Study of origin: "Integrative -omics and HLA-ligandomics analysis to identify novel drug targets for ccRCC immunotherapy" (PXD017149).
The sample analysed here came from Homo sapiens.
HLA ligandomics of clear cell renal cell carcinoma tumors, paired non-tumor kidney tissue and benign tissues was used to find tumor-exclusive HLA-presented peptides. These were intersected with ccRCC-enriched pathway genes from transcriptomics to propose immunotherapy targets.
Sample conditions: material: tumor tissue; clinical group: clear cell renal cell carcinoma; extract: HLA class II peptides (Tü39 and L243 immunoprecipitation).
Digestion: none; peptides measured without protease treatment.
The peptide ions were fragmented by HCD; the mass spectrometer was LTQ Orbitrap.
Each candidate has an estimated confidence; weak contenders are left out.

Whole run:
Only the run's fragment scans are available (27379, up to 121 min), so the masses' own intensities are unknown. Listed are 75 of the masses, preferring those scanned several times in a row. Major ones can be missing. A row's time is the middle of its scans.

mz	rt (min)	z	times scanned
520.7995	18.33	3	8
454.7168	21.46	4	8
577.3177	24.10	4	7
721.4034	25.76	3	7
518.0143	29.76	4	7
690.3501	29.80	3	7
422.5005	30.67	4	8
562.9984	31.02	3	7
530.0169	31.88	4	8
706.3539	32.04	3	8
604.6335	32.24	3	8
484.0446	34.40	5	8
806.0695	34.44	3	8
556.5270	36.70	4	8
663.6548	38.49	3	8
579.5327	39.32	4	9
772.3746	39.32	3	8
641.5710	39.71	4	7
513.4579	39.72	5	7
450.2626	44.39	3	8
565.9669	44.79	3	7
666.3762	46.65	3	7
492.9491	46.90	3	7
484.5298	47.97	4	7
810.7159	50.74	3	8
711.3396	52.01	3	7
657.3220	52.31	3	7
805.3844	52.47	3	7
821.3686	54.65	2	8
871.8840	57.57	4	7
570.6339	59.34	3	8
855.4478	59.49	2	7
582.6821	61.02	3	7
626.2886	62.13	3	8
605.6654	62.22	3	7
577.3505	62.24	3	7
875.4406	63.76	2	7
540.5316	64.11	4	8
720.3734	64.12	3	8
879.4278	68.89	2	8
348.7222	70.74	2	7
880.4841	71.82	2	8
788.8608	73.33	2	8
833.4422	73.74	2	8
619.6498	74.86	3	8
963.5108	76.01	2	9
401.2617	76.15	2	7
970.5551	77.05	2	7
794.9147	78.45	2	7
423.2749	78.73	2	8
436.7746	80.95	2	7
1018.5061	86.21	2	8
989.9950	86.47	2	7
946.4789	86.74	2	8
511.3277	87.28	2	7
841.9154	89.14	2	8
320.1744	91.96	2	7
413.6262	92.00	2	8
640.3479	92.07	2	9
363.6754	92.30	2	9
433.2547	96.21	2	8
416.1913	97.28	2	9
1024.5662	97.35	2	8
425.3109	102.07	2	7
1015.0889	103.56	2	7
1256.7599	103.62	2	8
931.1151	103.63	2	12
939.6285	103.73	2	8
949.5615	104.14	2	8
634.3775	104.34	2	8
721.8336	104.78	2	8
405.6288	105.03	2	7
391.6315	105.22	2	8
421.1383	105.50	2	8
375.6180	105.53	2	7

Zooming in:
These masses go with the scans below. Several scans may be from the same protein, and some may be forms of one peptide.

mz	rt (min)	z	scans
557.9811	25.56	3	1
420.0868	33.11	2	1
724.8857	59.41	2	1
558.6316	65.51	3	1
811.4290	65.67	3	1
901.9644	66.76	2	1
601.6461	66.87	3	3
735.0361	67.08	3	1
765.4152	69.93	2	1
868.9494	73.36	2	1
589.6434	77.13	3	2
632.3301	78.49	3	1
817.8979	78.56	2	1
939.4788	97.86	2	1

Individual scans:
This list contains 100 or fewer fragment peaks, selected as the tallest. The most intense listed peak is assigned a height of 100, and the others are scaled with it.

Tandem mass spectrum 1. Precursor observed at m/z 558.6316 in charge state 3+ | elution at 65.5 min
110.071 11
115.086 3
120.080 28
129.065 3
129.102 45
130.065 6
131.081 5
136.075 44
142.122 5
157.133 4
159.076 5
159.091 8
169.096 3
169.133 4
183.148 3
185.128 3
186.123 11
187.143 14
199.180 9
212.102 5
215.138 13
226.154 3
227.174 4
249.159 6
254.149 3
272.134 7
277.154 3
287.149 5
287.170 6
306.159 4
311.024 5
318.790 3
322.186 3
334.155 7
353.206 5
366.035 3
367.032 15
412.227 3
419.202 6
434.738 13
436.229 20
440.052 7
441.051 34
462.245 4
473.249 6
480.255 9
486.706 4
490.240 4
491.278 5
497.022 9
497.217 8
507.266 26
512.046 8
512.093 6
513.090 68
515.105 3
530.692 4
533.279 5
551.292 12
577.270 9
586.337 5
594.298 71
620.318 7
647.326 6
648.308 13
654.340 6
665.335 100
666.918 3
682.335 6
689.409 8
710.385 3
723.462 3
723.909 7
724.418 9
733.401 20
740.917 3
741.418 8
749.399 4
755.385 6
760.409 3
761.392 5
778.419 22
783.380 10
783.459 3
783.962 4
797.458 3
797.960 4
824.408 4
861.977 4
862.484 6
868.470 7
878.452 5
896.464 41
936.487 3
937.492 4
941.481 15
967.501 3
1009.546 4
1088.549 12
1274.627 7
Best match: ITGKWFYIASAFRN
Chance of being right: 99%
Competing matches: none close
From: Alpha-1-acid glycoprotein 1 (ORM1, P02763) (or a close relative)
Fragment matches: 120.080 -> imm F; 131.081 -> internal TG-CO; 136.075 -> imm Y; 157.133 -> internal IA-CO; 159.076 -> internal TG; 159.091 -> imm W; 185.128 -> internal IA; 186.123 -> internal GK; 187.143 -> a2; 215.138 -> b2; 249.159 -> internal YI-CO; 254.149 -> b3-H2O; 272.134 -> y2-NH3; 277.154 -> internal YI; 287.170 -> internal TGK; 306.159 -> internal WF-CO; 334.155 -> internal WF; 419.202 -> y3-NH3; 436.229 -> y3; 462.245 -> internal SAFR; 473.249 -> internal TGKW; 490.240 -> y4-NH3; 497.217 -> internal WFY; 507.266 -> y4; 577.270 -> y5-NH3; 586.337 -> b5; 594.298 -> y5; 647.326 -> y6-H2O; 648.308 -> y6-NH3; 665.335 -> y6; 733.401 -> b6; 760.409 -> y7-H2O; 761.392 -> y7-NH3; 778.419 -> y7; 868.470 -> a7; 878.452 -> b7-H2O; 896.464 -> b7; 941.481 -> y8; 1009.546 -> b8; 1088.549 -> y9; 1274.627 -> y10

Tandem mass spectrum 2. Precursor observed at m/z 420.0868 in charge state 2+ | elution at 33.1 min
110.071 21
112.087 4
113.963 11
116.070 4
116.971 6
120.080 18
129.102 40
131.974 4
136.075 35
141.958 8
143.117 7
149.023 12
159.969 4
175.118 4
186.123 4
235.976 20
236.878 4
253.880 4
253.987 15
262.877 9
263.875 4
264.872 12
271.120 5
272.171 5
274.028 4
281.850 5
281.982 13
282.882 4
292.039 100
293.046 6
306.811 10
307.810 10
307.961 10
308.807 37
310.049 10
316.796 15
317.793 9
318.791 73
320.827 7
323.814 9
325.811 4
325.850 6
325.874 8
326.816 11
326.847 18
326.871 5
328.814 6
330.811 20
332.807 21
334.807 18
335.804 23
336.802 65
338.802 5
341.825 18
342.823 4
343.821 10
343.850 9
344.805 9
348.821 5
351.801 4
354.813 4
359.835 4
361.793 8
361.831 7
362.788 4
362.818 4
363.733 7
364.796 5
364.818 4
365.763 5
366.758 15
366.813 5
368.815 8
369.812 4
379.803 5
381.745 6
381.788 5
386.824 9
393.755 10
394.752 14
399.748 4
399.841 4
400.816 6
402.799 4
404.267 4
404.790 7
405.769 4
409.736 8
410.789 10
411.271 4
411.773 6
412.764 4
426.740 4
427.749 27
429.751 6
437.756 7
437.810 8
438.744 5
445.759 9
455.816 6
Best match: not identified

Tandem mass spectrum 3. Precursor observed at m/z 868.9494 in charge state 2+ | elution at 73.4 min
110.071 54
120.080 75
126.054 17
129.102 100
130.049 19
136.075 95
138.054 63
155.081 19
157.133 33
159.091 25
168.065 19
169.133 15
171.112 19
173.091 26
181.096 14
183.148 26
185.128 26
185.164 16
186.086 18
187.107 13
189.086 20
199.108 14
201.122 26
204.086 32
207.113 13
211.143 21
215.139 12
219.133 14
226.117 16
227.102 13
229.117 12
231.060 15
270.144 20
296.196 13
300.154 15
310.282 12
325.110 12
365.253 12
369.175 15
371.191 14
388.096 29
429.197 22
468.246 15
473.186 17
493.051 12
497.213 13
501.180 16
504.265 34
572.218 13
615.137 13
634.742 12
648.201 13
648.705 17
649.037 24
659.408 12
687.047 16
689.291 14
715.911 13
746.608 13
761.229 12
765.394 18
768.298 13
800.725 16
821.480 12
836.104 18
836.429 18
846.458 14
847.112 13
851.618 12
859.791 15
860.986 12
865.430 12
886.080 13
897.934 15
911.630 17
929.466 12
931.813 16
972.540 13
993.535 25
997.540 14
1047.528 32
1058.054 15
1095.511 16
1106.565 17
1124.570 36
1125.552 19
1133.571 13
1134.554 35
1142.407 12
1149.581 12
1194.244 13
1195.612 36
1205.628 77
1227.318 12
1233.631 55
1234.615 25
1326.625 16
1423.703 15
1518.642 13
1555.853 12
Best match: ALEDLAMFRSVPTSTV
Chance of being right: 99%
Competing matches: none close
From: Transketolase (TKT, P29401)
Fragment matches: 120.080 -> imm F; 157.133 -> a2; 185.128 -> b2; 201.122 -> y2-H2O; 219.133 -> y2; 300.154 -> internal DLA; 429.197 -> b4; 504.265 -> y5; 846.458 -> y8; 993.535 -> y9; 1047.528 -> b9; 1106.565 -> y10-H2O; 1124.570 -> y10; 1134.554 -> b10; 1195.612 -> y11; 1205.628 -> a11; 1233.631 -> b11; 1423.703 -> y13

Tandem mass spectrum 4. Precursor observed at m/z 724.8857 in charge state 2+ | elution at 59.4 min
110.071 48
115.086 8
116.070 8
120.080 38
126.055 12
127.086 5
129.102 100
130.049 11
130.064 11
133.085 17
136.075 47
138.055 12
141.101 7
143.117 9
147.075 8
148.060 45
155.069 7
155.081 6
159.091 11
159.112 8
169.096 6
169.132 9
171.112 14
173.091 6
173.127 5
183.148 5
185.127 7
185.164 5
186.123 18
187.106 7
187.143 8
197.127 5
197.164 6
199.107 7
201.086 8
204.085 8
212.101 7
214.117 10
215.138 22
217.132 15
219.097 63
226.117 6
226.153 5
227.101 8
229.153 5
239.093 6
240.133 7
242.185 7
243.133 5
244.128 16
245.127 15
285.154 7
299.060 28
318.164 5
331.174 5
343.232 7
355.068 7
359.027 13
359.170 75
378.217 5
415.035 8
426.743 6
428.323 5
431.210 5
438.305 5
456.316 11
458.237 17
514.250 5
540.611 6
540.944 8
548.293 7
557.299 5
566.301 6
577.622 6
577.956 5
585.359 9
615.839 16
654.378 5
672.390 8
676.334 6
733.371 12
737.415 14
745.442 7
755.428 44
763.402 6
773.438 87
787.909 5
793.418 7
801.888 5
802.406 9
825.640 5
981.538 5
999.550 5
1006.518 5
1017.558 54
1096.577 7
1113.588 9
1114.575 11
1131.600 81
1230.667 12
Best match: KLTIESTPFNVAE
Chance of being right: 99%
Competing matches: none close
From: Cell adhesion molecule CEACAM5 (CEACAM5, P06731) (or a close relative)
Fragment matches: 120.080 -> imm F; 130.049 -> y1-H2O; 148.060 -> y1; 201.086 -> y2-H2O; 219.097 -> y2; 242.185 -> b2; 285.154 -> internal NVA; 318.164 -> y3; 343.232 -> b3; 359.170 -> internal PFN; 378.217 -> b7-H2O++; 426.743 -> b8-H2O++; 428.323 -> a4; 431.210 -> internal TIES; 438.305 -> b4-H2O; 456.316 -> b4; 458.237 -> internal PFNV; 557.299 -> b10-H2O++; 566.301 -> b10++; 585.359 -> b5; 615.839 -> b11++; 654.378 -> b6-H2O; 672.390 -> b6; 676.334 -> y6; 745.442 -> a7; 755.428 -> b7-H2O; 773.438 -> b7; 999.550 -> b9-H2O; 1017.558 -> b9; 1113.588 -> b10-H2O; 1114.575 -> b10-NH3; 1131.600 -> b10; 1230.667 -> b11

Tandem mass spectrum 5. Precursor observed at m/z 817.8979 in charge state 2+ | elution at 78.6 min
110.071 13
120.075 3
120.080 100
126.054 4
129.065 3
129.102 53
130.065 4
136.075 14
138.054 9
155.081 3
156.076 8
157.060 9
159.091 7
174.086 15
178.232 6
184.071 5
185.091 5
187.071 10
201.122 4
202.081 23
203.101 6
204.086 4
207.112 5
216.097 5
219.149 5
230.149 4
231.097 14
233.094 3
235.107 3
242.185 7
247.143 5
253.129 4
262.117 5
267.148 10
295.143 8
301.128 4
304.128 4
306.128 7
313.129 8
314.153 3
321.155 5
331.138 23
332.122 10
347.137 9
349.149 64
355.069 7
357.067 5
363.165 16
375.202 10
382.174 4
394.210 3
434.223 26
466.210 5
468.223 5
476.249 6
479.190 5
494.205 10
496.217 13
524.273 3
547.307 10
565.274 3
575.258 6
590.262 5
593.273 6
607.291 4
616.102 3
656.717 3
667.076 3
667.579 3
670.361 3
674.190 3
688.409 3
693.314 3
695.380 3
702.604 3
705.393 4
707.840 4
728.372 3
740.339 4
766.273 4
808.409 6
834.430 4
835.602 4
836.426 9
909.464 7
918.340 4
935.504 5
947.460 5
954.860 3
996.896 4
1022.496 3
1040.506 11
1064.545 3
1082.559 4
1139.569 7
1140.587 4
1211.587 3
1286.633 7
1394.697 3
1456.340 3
Best match: NSFFVMTNFLKTEG
Chance of being right: 99%
Competing matches: none close
From: P2X purinoceptor 7 (P2RX7, Q99572)
Fragment matches: 120.080 -> imm F; 174.086 -> a2; 184.071 -> b2-H2O; 187.071 -> y2-H2O; 202.081 -> b2; 203.101 -> internal TE-CO; 207.112 -> internal SF-CO; 216.097 -> internal TN; 219.149 -> internal FV-CO; 230.149 -> internal KT; 231.097 -> internal TE; 233.094 -> internal MT; 235.107 -> internal SF; 242.185 -> internal LK; 247.143 -> internal FV; 262.117 -> internal NF; 267.148 -> internal FF-CO; 295.143 -> internal FF; 306.128 -> y3; 321.155 -> a3; 331.138 -> b3-H2O; 332.122 -> b3-NH3; 347.137 -> internal MTN; 349.149 -> b3; 363.165 -> internal TNF; 375.202 -> internal NFL; 382.174 -> internal SFF; 394.210 -> internal FFV; 434.223 -> y4; 468.223 -> a4; 476.249 -> internal TNFL; 479.190 -> b4-NH3; 494.205 -> internal MTNF; 496.217 -> b4; 547.307 -> y5; 808.409 -> y7; 909.464 -> y8; 1022.496 -> y9-H2O; 1040.506 -> y9; 1139.569 -> y10; 1286.633 -> y11

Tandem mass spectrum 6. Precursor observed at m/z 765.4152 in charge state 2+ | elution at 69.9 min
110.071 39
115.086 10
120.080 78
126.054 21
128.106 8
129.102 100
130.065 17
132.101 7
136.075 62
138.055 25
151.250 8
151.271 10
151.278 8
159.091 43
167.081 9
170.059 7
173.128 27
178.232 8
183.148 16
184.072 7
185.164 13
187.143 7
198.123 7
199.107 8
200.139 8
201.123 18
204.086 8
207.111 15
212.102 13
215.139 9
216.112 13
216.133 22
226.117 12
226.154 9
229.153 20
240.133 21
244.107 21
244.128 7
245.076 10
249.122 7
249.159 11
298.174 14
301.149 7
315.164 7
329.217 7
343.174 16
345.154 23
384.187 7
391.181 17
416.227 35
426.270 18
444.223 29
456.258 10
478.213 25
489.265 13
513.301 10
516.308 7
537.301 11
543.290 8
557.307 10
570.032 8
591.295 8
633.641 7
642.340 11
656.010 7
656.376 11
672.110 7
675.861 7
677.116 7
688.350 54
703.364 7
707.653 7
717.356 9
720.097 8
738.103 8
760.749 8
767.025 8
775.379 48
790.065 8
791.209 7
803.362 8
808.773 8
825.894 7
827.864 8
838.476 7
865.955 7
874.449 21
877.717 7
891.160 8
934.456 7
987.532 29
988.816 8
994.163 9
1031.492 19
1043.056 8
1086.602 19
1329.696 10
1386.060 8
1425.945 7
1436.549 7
Best match: VTGWVLVSPLSKED
Chance of being right: 99%
Competing matches: none close
From: Insulin-like growth factor-binding protein 7 (IGFBP7, Q16270)
Fragment matches: 159.091 -> imm W; 173.128 -> a2; 201.123 -> b2; 240.133 -> b3-H2O; 245.076 -> y2-H2O; 298.174 -> internal SPL; 329.217 -> internal LSK; 343.174 -> internal GWV; 345.154 -> internal TGW; 391.181 -> y3; 416.227 -> a4; 426.270 -> internal PLSK; 444.223 -> b4; 456.258 -> internal GWVL; 478.213 -> y4; 543.290 -> b5; 591.295 -> y5; 656.376 -> b6; 688.350 -> y6; 775.379 -> y7; 874.449 -> y8; 987.532 -> y9; 1086.602 -> y10; 1329.696 -> y12

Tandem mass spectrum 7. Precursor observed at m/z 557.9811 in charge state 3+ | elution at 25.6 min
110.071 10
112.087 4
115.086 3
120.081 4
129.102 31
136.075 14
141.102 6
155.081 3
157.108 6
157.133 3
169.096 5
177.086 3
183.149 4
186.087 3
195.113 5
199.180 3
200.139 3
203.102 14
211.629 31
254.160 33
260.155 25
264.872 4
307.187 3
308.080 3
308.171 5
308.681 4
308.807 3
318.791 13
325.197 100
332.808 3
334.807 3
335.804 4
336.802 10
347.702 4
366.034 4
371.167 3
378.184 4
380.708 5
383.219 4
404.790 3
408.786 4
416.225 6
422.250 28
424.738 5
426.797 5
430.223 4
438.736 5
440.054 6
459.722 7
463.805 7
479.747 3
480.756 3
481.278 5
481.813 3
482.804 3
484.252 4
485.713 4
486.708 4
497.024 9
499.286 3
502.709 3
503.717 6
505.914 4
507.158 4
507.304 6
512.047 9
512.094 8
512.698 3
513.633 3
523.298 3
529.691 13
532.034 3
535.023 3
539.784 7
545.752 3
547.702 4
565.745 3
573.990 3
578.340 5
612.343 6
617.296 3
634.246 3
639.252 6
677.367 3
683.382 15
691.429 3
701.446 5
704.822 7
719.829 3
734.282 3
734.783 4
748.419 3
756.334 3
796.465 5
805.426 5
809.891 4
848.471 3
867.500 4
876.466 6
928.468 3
Best match: TRKAYGQALAKLGHAS
Chance of being right: 90%
Competing matches: none close
From: Transketolase (TKT, P29401)
Fragment matches: 110.071 -> imm H; 112.087 -> imm R-NH3; 136.075 -> imm Y; 177.086 -> y2; 186.087 -> y4++; 371.167 -> y4; 430.223 -> b8-NH3++; 438.736 -> b8++; 484.252 -> y5; 612.343 -> y6; 677.367 -> b6; 683.382 -> y7; 748.419 -> b14++; 796.465 -> y8; 805.426 -> b7; 848.471 -> a8; 867.500 -> y9; 876.466 -> b8

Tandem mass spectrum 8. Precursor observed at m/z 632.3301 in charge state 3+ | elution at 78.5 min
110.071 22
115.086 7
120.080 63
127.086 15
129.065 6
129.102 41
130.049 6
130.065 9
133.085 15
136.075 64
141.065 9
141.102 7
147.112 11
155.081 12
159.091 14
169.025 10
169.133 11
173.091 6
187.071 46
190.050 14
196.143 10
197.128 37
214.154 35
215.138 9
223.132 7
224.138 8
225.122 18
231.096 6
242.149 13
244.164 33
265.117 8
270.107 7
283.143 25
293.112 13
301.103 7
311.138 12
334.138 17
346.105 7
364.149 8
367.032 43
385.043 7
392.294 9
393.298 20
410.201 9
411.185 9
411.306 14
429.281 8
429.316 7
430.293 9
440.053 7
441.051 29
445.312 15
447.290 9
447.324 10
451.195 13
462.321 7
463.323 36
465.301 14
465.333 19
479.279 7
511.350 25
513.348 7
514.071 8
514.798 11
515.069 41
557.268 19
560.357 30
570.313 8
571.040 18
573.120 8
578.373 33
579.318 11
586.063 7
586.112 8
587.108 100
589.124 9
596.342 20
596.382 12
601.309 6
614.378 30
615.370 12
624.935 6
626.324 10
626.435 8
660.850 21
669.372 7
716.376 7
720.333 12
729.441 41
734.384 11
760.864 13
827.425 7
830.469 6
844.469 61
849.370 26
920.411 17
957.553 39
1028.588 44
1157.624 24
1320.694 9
Best match: QLGEFYEALDCLRIPK
Chance of being right: 99%
Competing matches: none close
From: Alpha-1-acid glycoprotein 1 (ORM1, P02763)
Fragment matches: 120.080 -> imm F; 129.102 -> y1-H2O; 136.075 -> imm Y; 147.112 -> y1; 214.154 -> a2; 224.138 -> b2-H2O; 225.122 -> b2-NH3; 242.149 -> b2; 244.164 -> y2; 334.138 -> internal GEF; 364.149 -> internal YEA; 410.201 -> b4-H2O; 411.185 -> b4-NH3; 479.279 -> y8++; 513.348 -> y4; 514.798 -> y9++; 557.268 -> b5-H2O; 570.313 -> y10-H2O++; 579.318 -> y10++; 626.324 -> p-H2O+++; 626.435 -> y5; 660.850 -> y11++; 720.333 -> b6-H2O; 729.441 -> y6; 734.384 -> y12++; 760.864 -> b13-H2O++; 844.469 -> y7; 849.370 -> b7-H2O; 920.411 -> b8-H2O; 957.553 -> y8; 1028.588 -> y9; 1157.624 -> y10; 1320.694 -> y11

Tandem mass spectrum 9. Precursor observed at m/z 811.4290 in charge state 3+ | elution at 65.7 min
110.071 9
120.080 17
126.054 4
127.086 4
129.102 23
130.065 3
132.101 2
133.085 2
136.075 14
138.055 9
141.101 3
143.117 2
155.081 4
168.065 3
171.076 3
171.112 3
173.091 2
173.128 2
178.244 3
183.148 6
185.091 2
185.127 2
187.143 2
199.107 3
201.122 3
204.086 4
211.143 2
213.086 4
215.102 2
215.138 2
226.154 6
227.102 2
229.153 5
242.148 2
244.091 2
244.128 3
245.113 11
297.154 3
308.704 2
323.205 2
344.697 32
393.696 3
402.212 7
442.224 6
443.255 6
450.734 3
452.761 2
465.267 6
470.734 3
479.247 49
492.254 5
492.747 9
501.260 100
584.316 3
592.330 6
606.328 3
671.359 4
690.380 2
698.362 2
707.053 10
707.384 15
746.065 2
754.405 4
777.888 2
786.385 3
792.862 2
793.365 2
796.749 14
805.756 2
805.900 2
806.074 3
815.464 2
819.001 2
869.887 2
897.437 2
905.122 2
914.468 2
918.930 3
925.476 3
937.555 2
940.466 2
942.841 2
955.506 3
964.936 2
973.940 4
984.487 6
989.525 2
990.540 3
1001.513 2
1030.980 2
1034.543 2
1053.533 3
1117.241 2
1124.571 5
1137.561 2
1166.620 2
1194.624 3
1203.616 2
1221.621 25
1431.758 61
Best match: TPDIRRFDPIPAQYVRVYPE
Chance of being right: 90%
Competing matches: none close
From: Neuropilin-2 (NRP2, O60462)
Fragment matches: 120.080 -> imm F; 136.075 -> imm Y; 171.112 -> a2; 183.148 -> internal PI-CO; 185.091 -> internal PD-CO; 199.107 -> b2; 211.143 -> internal PI; 213.086 -> internal PD; 227.102 -> y2-H2O; 245.113 -> y2; 297.154 -> internal PAQ; 492.254 -> b8-H2O++; 492.747 -> b8-NH3++; 501.260 -> b8++; 606.328 -> b10++; 707.053 -> y17+++; 707.384 -> y12-H2O++; 754.405 -> b13++; 805.756 -> p-NH3+++; 925.476 -> y7; 984.487 -> b8-NH3; 1001.513 -> b8; 1053.533 -> y8; 1124.571 -> y9; 1194.624 -> b10-NH3; 1203.616 -> y10-H2O; 1221.621 -> y10; 1431.758 -> y12

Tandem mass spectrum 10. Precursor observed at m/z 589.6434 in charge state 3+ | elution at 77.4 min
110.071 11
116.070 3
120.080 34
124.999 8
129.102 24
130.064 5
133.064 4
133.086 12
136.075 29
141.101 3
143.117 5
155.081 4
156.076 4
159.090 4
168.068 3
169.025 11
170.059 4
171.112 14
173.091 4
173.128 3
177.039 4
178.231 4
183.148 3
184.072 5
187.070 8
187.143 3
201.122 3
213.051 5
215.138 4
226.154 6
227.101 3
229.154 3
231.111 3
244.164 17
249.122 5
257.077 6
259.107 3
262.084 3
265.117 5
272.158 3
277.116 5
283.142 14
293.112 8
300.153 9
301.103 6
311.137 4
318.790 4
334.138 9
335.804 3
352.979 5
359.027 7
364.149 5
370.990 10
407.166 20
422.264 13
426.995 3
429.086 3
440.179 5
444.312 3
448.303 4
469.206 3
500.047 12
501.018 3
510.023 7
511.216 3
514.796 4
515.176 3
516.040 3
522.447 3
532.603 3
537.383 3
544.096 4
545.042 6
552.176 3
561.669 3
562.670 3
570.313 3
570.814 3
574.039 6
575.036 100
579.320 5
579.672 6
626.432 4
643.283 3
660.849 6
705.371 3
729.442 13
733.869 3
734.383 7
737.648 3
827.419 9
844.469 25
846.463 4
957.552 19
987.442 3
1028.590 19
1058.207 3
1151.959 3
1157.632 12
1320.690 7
Relative to scan 8, the neutral mass is about 128.06 Da lighter. The peaks in common include that scan's y8, y9, y9++, y10, y10++, y11, y11++ and y12++.
Best match: LGEFYEALDCLRIPK
Chance of being right: 99%
Competing matches: none close
From: Alpha-1-acid glycoprotein 1 (ORM1, P02763)
Fragment matches: 120.080 -> imm F; 129.102 -> y1-H2O; 136.075 -> imm Y; 143.117 -> a2; 171.112 -> b2; 226.154 -> y2-H2O; 244.164 -> y2; 272.158 -> a3; 300.153 -> b3; 334.138 -> internal GEF; 364.149 -> internal YEA; 440.179 -> internal EFY; 511.216 -> internal FYEA; 514.796 -> y9++; 570.313 -> y10-H2O++; 570.814 -> y10-H2O++ isotope; 579.320 -> y10++; 626.432 -> y5; 660.849 -> y11++; 729.442 -> y6; 734.383 -> y12++; 827.419 -> y14++; 844.469 -> y7; 957.552 -> y8; 1028.590 -> y9; 1157.632 -> y10; 1320.690 -> y11

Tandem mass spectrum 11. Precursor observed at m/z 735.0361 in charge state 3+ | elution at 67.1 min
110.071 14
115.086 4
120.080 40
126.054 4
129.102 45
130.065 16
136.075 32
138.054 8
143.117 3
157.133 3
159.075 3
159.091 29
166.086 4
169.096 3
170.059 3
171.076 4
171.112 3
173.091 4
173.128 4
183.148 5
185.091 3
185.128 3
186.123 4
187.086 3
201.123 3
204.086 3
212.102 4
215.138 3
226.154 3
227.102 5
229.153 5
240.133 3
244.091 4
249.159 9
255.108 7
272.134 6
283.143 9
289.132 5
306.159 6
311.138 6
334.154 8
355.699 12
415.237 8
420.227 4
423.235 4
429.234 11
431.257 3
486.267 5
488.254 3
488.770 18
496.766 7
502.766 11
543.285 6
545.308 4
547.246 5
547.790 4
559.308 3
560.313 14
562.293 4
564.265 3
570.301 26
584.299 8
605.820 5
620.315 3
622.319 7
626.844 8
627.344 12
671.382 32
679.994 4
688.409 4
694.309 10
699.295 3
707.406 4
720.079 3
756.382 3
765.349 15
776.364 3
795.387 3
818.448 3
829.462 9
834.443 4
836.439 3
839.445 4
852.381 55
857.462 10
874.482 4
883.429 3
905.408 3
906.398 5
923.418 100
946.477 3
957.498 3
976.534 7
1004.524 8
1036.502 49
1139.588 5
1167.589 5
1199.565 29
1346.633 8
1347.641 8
Best match: DRITGKWFYIASAFRNEE
Chance of being right: 99%
Competing matches: none close
From: Alpha-1-acid glycoprotein 1 (ORM1, P02763) (or a close relative)
Fragment matches: 120.080 -> imm F; 136.075 -> imm Y; 157.133 -> internal IA-CO; 159.075 -> internal TG; 159.091 -> imm W; 185.128 -> internal IA; 186.123 -> internal GK; 215.138 -> internal IT; 244.091 -> internal NE; 255.108 -> b2-NH3; 272.134 -> b2; 283.143 -> internal FY-CO; 306.159 -> internal WF-CO; 311.138 -> internal FY; 334.154 -> internal WF; 420.227 -> b7-H2O++; 429.234 -> b7++; 486.267 -> b4; 502.766 -> b8++; 543.285 -> b5; 547.246 -> y4; 584.299 -> b9++; 671.382 -> b6; 694.309 -> y5; 765.349 -> y6; 829.462 -> a7; 839.445 -> b7-H2O; 852.381 -> y7; 857.462 -> b7; 905.408 -> y8-H2O; 906.398 -> y8-NH3; 923.418 -> y8; 976.534 -> a8; 1004.524 -> b8; 1036.502 -> y9; 1139.588 -> a9; 1167.589 -> b9; 1199.565 -> y10; 1346.633 -> y11; 1347.641 -> y11 isotope

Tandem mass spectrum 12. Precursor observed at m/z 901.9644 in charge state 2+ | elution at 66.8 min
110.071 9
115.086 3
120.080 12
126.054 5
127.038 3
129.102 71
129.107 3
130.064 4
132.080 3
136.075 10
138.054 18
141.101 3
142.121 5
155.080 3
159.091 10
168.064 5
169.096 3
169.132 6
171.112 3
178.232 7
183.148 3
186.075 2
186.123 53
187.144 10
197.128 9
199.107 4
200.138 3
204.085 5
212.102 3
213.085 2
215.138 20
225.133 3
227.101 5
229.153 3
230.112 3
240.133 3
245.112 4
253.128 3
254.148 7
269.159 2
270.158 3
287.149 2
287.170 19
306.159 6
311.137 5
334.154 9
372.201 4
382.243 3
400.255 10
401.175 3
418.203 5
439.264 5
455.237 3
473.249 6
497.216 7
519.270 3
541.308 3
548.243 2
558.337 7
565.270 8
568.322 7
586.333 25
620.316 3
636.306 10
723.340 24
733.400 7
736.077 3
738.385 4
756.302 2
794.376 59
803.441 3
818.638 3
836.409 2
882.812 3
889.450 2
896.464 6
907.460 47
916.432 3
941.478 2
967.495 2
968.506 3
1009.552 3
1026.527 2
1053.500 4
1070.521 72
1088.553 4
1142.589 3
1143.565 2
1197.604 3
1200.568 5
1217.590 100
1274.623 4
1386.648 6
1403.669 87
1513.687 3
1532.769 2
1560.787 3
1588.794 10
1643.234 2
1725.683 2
Relative to scan 1, this peptide measures about 129.04 Da heavier. Recurring here: scan 1's b2, b5, b6, b7 and b8. Moved by the same mass: that scan's y3 to 565.270 (y4 here), y4 to 636.306 (y5 here), y5 to 723.340 (y6 here), y6 to 794.376 (y7 here), y7 to 907.460 (y8 here).
Best match: ITGKWFYIASAFRNE
Chance of being right: 99%
Competing matches: none close
From: Alpha-1-acid glycoprotein 1 (ORM1, P02763) (or a close relative)
Fragment matches: 120.080 -> imm F; 136.075 -> imm Y; 159.091 -> imm W; 186.123 -> internal GK; 187.144 -> a2; 197.128 -> b2-H2O; 212.102 -> internal ASA-H2O; 215.138 -> b2; 230.112 -> internal ASA; 254.148 -> b3-H2O; 269.159 -> internal TGK-H2O; 287.170 -> internal TGK; 306.159 -> internal WF-CO; 311.137 -> internal FY; 334.154 -> internal WF; 372.201 -> internal GKW; 382.243 -> b4-H2O; 400.255 -> b4; 401.175 -> y3-NH3; 418.203 -> y3; 473.249 -> internal TGKW; 497.216 -> internal WFY; 519.270 -> internal GKWF; 548.243 -> y4-NH3; 558.337 -> a5; 565.270 -> y4; 568.322 -> b5-H2O; 586.333 -> b5; 636.306 -> y5; 723.340 -> y6; 733.400 -> b6; 794.376 -> y7; 836.409 -> y14-H2O++; 889.450 -> y8-H2O; 896.464 -> b7; 907.460 -> y8; 1009.552 -> b8; 1053.500 -> y9-NH3; 1070.521 -> y9; 1200.568 -> y10-NH3; 1217.590 -> y10; 1386.648 -> y11-NH3; 1403.669 -> y11; 1588.794 -> y13

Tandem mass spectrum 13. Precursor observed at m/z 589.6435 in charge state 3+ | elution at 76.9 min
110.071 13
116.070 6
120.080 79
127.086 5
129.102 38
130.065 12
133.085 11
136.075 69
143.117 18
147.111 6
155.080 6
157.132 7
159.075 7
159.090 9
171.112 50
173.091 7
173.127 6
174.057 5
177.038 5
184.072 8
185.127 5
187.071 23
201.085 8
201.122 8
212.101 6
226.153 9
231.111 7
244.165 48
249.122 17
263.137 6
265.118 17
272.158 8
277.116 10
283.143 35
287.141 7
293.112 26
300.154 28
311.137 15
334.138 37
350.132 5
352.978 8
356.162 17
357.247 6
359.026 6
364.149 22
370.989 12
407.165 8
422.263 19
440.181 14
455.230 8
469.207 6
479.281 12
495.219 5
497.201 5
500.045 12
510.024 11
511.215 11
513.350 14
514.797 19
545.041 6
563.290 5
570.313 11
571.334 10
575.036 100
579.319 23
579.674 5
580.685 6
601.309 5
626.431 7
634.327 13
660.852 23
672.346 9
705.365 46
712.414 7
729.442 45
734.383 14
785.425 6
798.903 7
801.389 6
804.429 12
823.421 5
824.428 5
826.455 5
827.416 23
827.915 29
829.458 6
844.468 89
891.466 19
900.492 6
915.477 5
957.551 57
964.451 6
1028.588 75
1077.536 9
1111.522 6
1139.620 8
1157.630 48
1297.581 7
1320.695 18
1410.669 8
The same precursor as scan 10. The peaks in common include that scan's y9, y9++, y10, y10++, y11, y11++, y12++ and y14++.
Best match: LGEFYEALDCLRIPK
Chance of being right: 99%
Competing matches: none close
From: Alpha-1-acid glycoprotein 1 (ORM1, P02763)
Fragment matches: 120.080 -> imm F; 129.102 -> y1-H2O; 136.075 -> imm Y; 143.117 -> a2; 147.111 -> y1; 157.132 -> internal AL-CO; 159.075 -> internal GE-CO; 171.112 -> b2; 173.091 -> internal EA-CO; 185.127 -> internal AL; 187.071 -> internal GE; 201.085 -> internal EA; 226.153 -> y2-H2O; 244.165 -> y2; 249.122 -> internal EF-CO; 265.118 -> internal YE-CO; 272.158 -> a3; 277.116 -> internal EF; 283.143 -> internal FY-CO; 293.112 -> internal YE; 300.154 -> b3; 311.137 -> internal FY; 334.138 -> internal GEF; 357.247 -> y3; 364.149 -> internal YEA; 440.181 -> internal EFY; 479.281 -> y8++; 497.201 -> internal GEFY; 511.215 -> internal FYEA; 513.350 -> y4; 514.797 -> y9++; 570.313 -> y10-H2O++; 579.319 -> y10++; 626.431 -> y5; 660.852 -> y11++; 712.414 -> y6-NH3; 729.442 -> y6; 734.383 -> y12++; 798.903 -> y13++; 826.455 -> y7-H2O; 827.416 -> y14++; 827.915 -> y14++ isotope; 844.468 -> y7; 957.551 -> y8; 1028.588 -> y9; 1139.620 -> y10-H2O; 1157.630 -> y10; 1320.695 -> y11; 1410.669 -> b12

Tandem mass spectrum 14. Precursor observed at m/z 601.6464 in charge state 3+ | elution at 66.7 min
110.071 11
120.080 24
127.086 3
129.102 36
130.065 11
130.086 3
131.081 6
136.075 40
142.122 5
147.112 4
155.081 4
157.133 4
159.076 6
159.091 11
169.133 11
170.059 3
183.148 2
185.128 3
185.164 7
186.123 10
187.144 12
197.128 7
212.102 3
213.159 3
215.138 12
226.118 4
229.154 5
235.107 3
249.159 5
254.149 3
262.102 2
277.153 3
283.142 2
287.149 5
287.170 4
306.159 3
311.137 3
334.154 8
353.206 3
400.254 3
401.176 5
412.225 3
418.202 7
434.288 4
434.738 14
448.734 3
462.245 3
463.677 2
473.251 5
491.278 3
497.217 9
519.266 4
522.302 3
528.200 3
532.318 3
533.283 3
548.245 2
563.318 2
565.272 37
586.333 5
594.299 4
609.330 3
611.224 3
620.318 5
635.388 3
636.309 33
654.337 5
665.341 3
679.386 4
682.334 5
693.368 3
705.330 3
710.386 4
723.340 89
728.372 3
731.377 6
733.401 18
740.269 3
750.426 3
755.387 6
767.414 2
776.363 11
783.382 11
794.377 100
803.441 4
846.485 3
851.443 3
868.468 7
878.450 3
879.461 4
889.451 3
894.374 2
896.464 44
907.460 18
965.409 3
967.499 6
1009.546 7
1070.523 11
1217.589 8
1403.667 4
Same neutral mass as scan 12, in a different charge state and at about the same time. Shared peaks include that scan's y4, y5, y6, y7, y8, y9, y10 and y11.
Best match: ITGKWFYIASAFRNE
Chance of being right: 99%
Competing matches: none close
From: Alpha-1-acid glycoprotein 1 (ORM1, P02763) (or a close relative)
Fragment matches: 120.080 -> imm F; 131.081 -> internal TG-CO; 136.075 -> imm Y; 157.133 -> internal IA-CO; 159.076 -> internal TG; 159.091 -> imm W; 185.128 -> internal IA; 186.123 -> internal GK; 187.144 -> a2; 197.128 -> b2-H2O; 215.138 -> b2; 249.159 -> internal YI-CO; 254.149 -> b3-H2O; 262.102 -> y2; 277.153 -> internal YI; 283.142 -> y4++; 287.170 -> internal TGK; 306.159 -> internal WF-CO; 311.137 -> internal FY; 334.154 -> internal WF; 400.254 -> b4; 401.176 -> y3-NH3; 418.202 -> y3; 448.734 -> b7++; 462.245 -> internal KWF; 473.251 -> internal TGKW; 497.217 -> internal WFY; 519.266 -> internal GKWF; 548.245 -> y4-NH3; 565.272 -> y4; 586.333 -> b5; 636.309 -> y5; 693.368 -> b12++; 705.330 -> y6-H2O; 723.340 -> y6; 733.401 -> b6; 776.363 -> y7-H2O; 794.377 -> y7; 868.468 -> a7; 878.450 -> b7-H2O; 889.451 -> y8-H2O; 896.464 -> b7; 907.460 -> y8; 1009.546 -> b8; 1070.523 -> y9; 1217.589 -> y10; 1403.667 -> y11

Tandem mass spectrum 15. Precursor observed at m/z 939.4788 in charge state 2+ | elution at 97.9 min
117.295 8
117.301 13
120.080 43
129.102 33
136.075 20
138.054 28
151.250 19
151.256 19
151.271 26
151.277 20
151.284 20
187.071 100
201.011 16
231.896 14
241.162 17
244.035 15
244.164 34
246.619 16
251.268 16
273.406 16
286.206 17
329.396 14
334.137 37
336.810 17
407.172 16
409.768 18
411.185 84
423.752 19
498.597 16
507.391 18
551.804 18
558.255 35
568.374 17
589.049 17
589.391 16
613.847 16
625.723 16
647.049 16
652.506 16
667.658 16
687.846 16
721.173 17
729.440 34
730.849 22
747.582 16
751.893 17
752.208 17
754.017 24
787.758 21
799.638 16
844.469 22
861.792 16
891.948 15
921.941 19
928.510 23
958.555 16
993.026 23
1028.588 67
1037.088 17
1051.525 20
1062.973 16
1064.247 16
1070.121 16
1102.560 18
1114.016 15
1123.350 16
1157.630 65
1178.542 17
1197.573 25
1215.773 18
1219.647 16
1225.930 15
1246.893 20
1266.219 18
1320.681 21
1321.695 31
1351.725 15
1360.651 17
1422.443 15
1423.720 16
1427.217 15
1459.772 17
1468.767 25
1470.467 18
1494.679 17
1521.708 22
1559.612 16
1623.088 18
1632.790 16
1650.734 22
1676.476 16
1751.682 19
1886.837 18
Relative to scan 8, this peptide measures about 17.03 Da lighter. Recurring here: that scan's y2, y6, y7, y9, y10 and y11.
Best match: [-17.0265]-QLGEFYEALDCLRIPK
Chance of being right: 99%
Competing matches: none close
From: Alpha-1-acid glycoprotein 1 (ORM1, P02763)
Fragment matches: 120.080 -> imm F; 129.102 -> y1-H2O; 136.075 -> imm Y; 244.164 -> y2; 334.137 -> internal GEF; 411.185 -> b4; 558.255 -> b5; 729.440 -> y6; 844.469 -> y7; 1028.588 -> y9; 1157.630 -> y10; 1320.681 -> y11; 1321.695 -> y11 isotope; 1521.708 -> b13

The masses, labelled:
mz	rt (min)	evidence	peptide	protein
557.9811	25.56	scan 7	TRKAYGQALAKLGHAS	TKT
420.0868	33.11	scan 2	unlabelled	-
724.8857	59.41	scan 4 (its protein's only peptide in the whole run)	KLTIESTPFNVAE	CEACAM5 (or a close relative) (rests on one peptide)
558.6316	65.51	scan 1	ITGKWFYIASAFRN	ORM1 (or a close relative)
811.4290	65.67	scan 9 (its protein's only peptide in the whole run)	TPDIRRFDPIPAQYVRVYPE	NRP2 (rests on one peptide)
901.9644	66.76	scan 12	ITGKWFYIASAFRNE	ORM1 (or a close relative)
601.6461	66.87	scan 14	ITGKWFYIASAFRNE	ORM1 (or a close relative)
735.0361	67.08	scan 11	DRITGKWFYIASAFRNEE	ORM1 (or a close relative)
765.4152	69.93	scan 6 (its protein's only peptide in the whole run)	VTGWVLVSPLSKED	IGFBP7 (rests on one peptide)
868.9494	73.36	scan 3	ALEDLAMFRSVPTSTV	TKT
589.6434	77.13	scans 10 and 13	LGEFYEALDCLRIPK	ORM1
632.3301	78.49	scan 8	QLGEFYEALDCLRIPK	ORM1
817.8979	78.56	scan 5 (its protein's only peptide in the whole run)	NSFFVMTNFLKTEG	P2RX7 (rests on one peptide)
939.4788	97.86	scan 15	[-17.0265]-QLGEFYEALDCLRIPK	ORM1

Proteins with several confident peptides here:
- Scans 1, 8, 10, 11, 12, 13, 14 and 15: 5 peptides of Alpha-1-acid glycoprotein 1 (ORM1, P02763). These scans cover residues 37-54 and 155-170 of its 201 residues. 3 of the peptides could also come from a close relative.
- Scans 3 and 7: 2 peptides of Transketolase (TKT, P29401). These scans cover residues 317-332 and 430-445 of its 623 residues.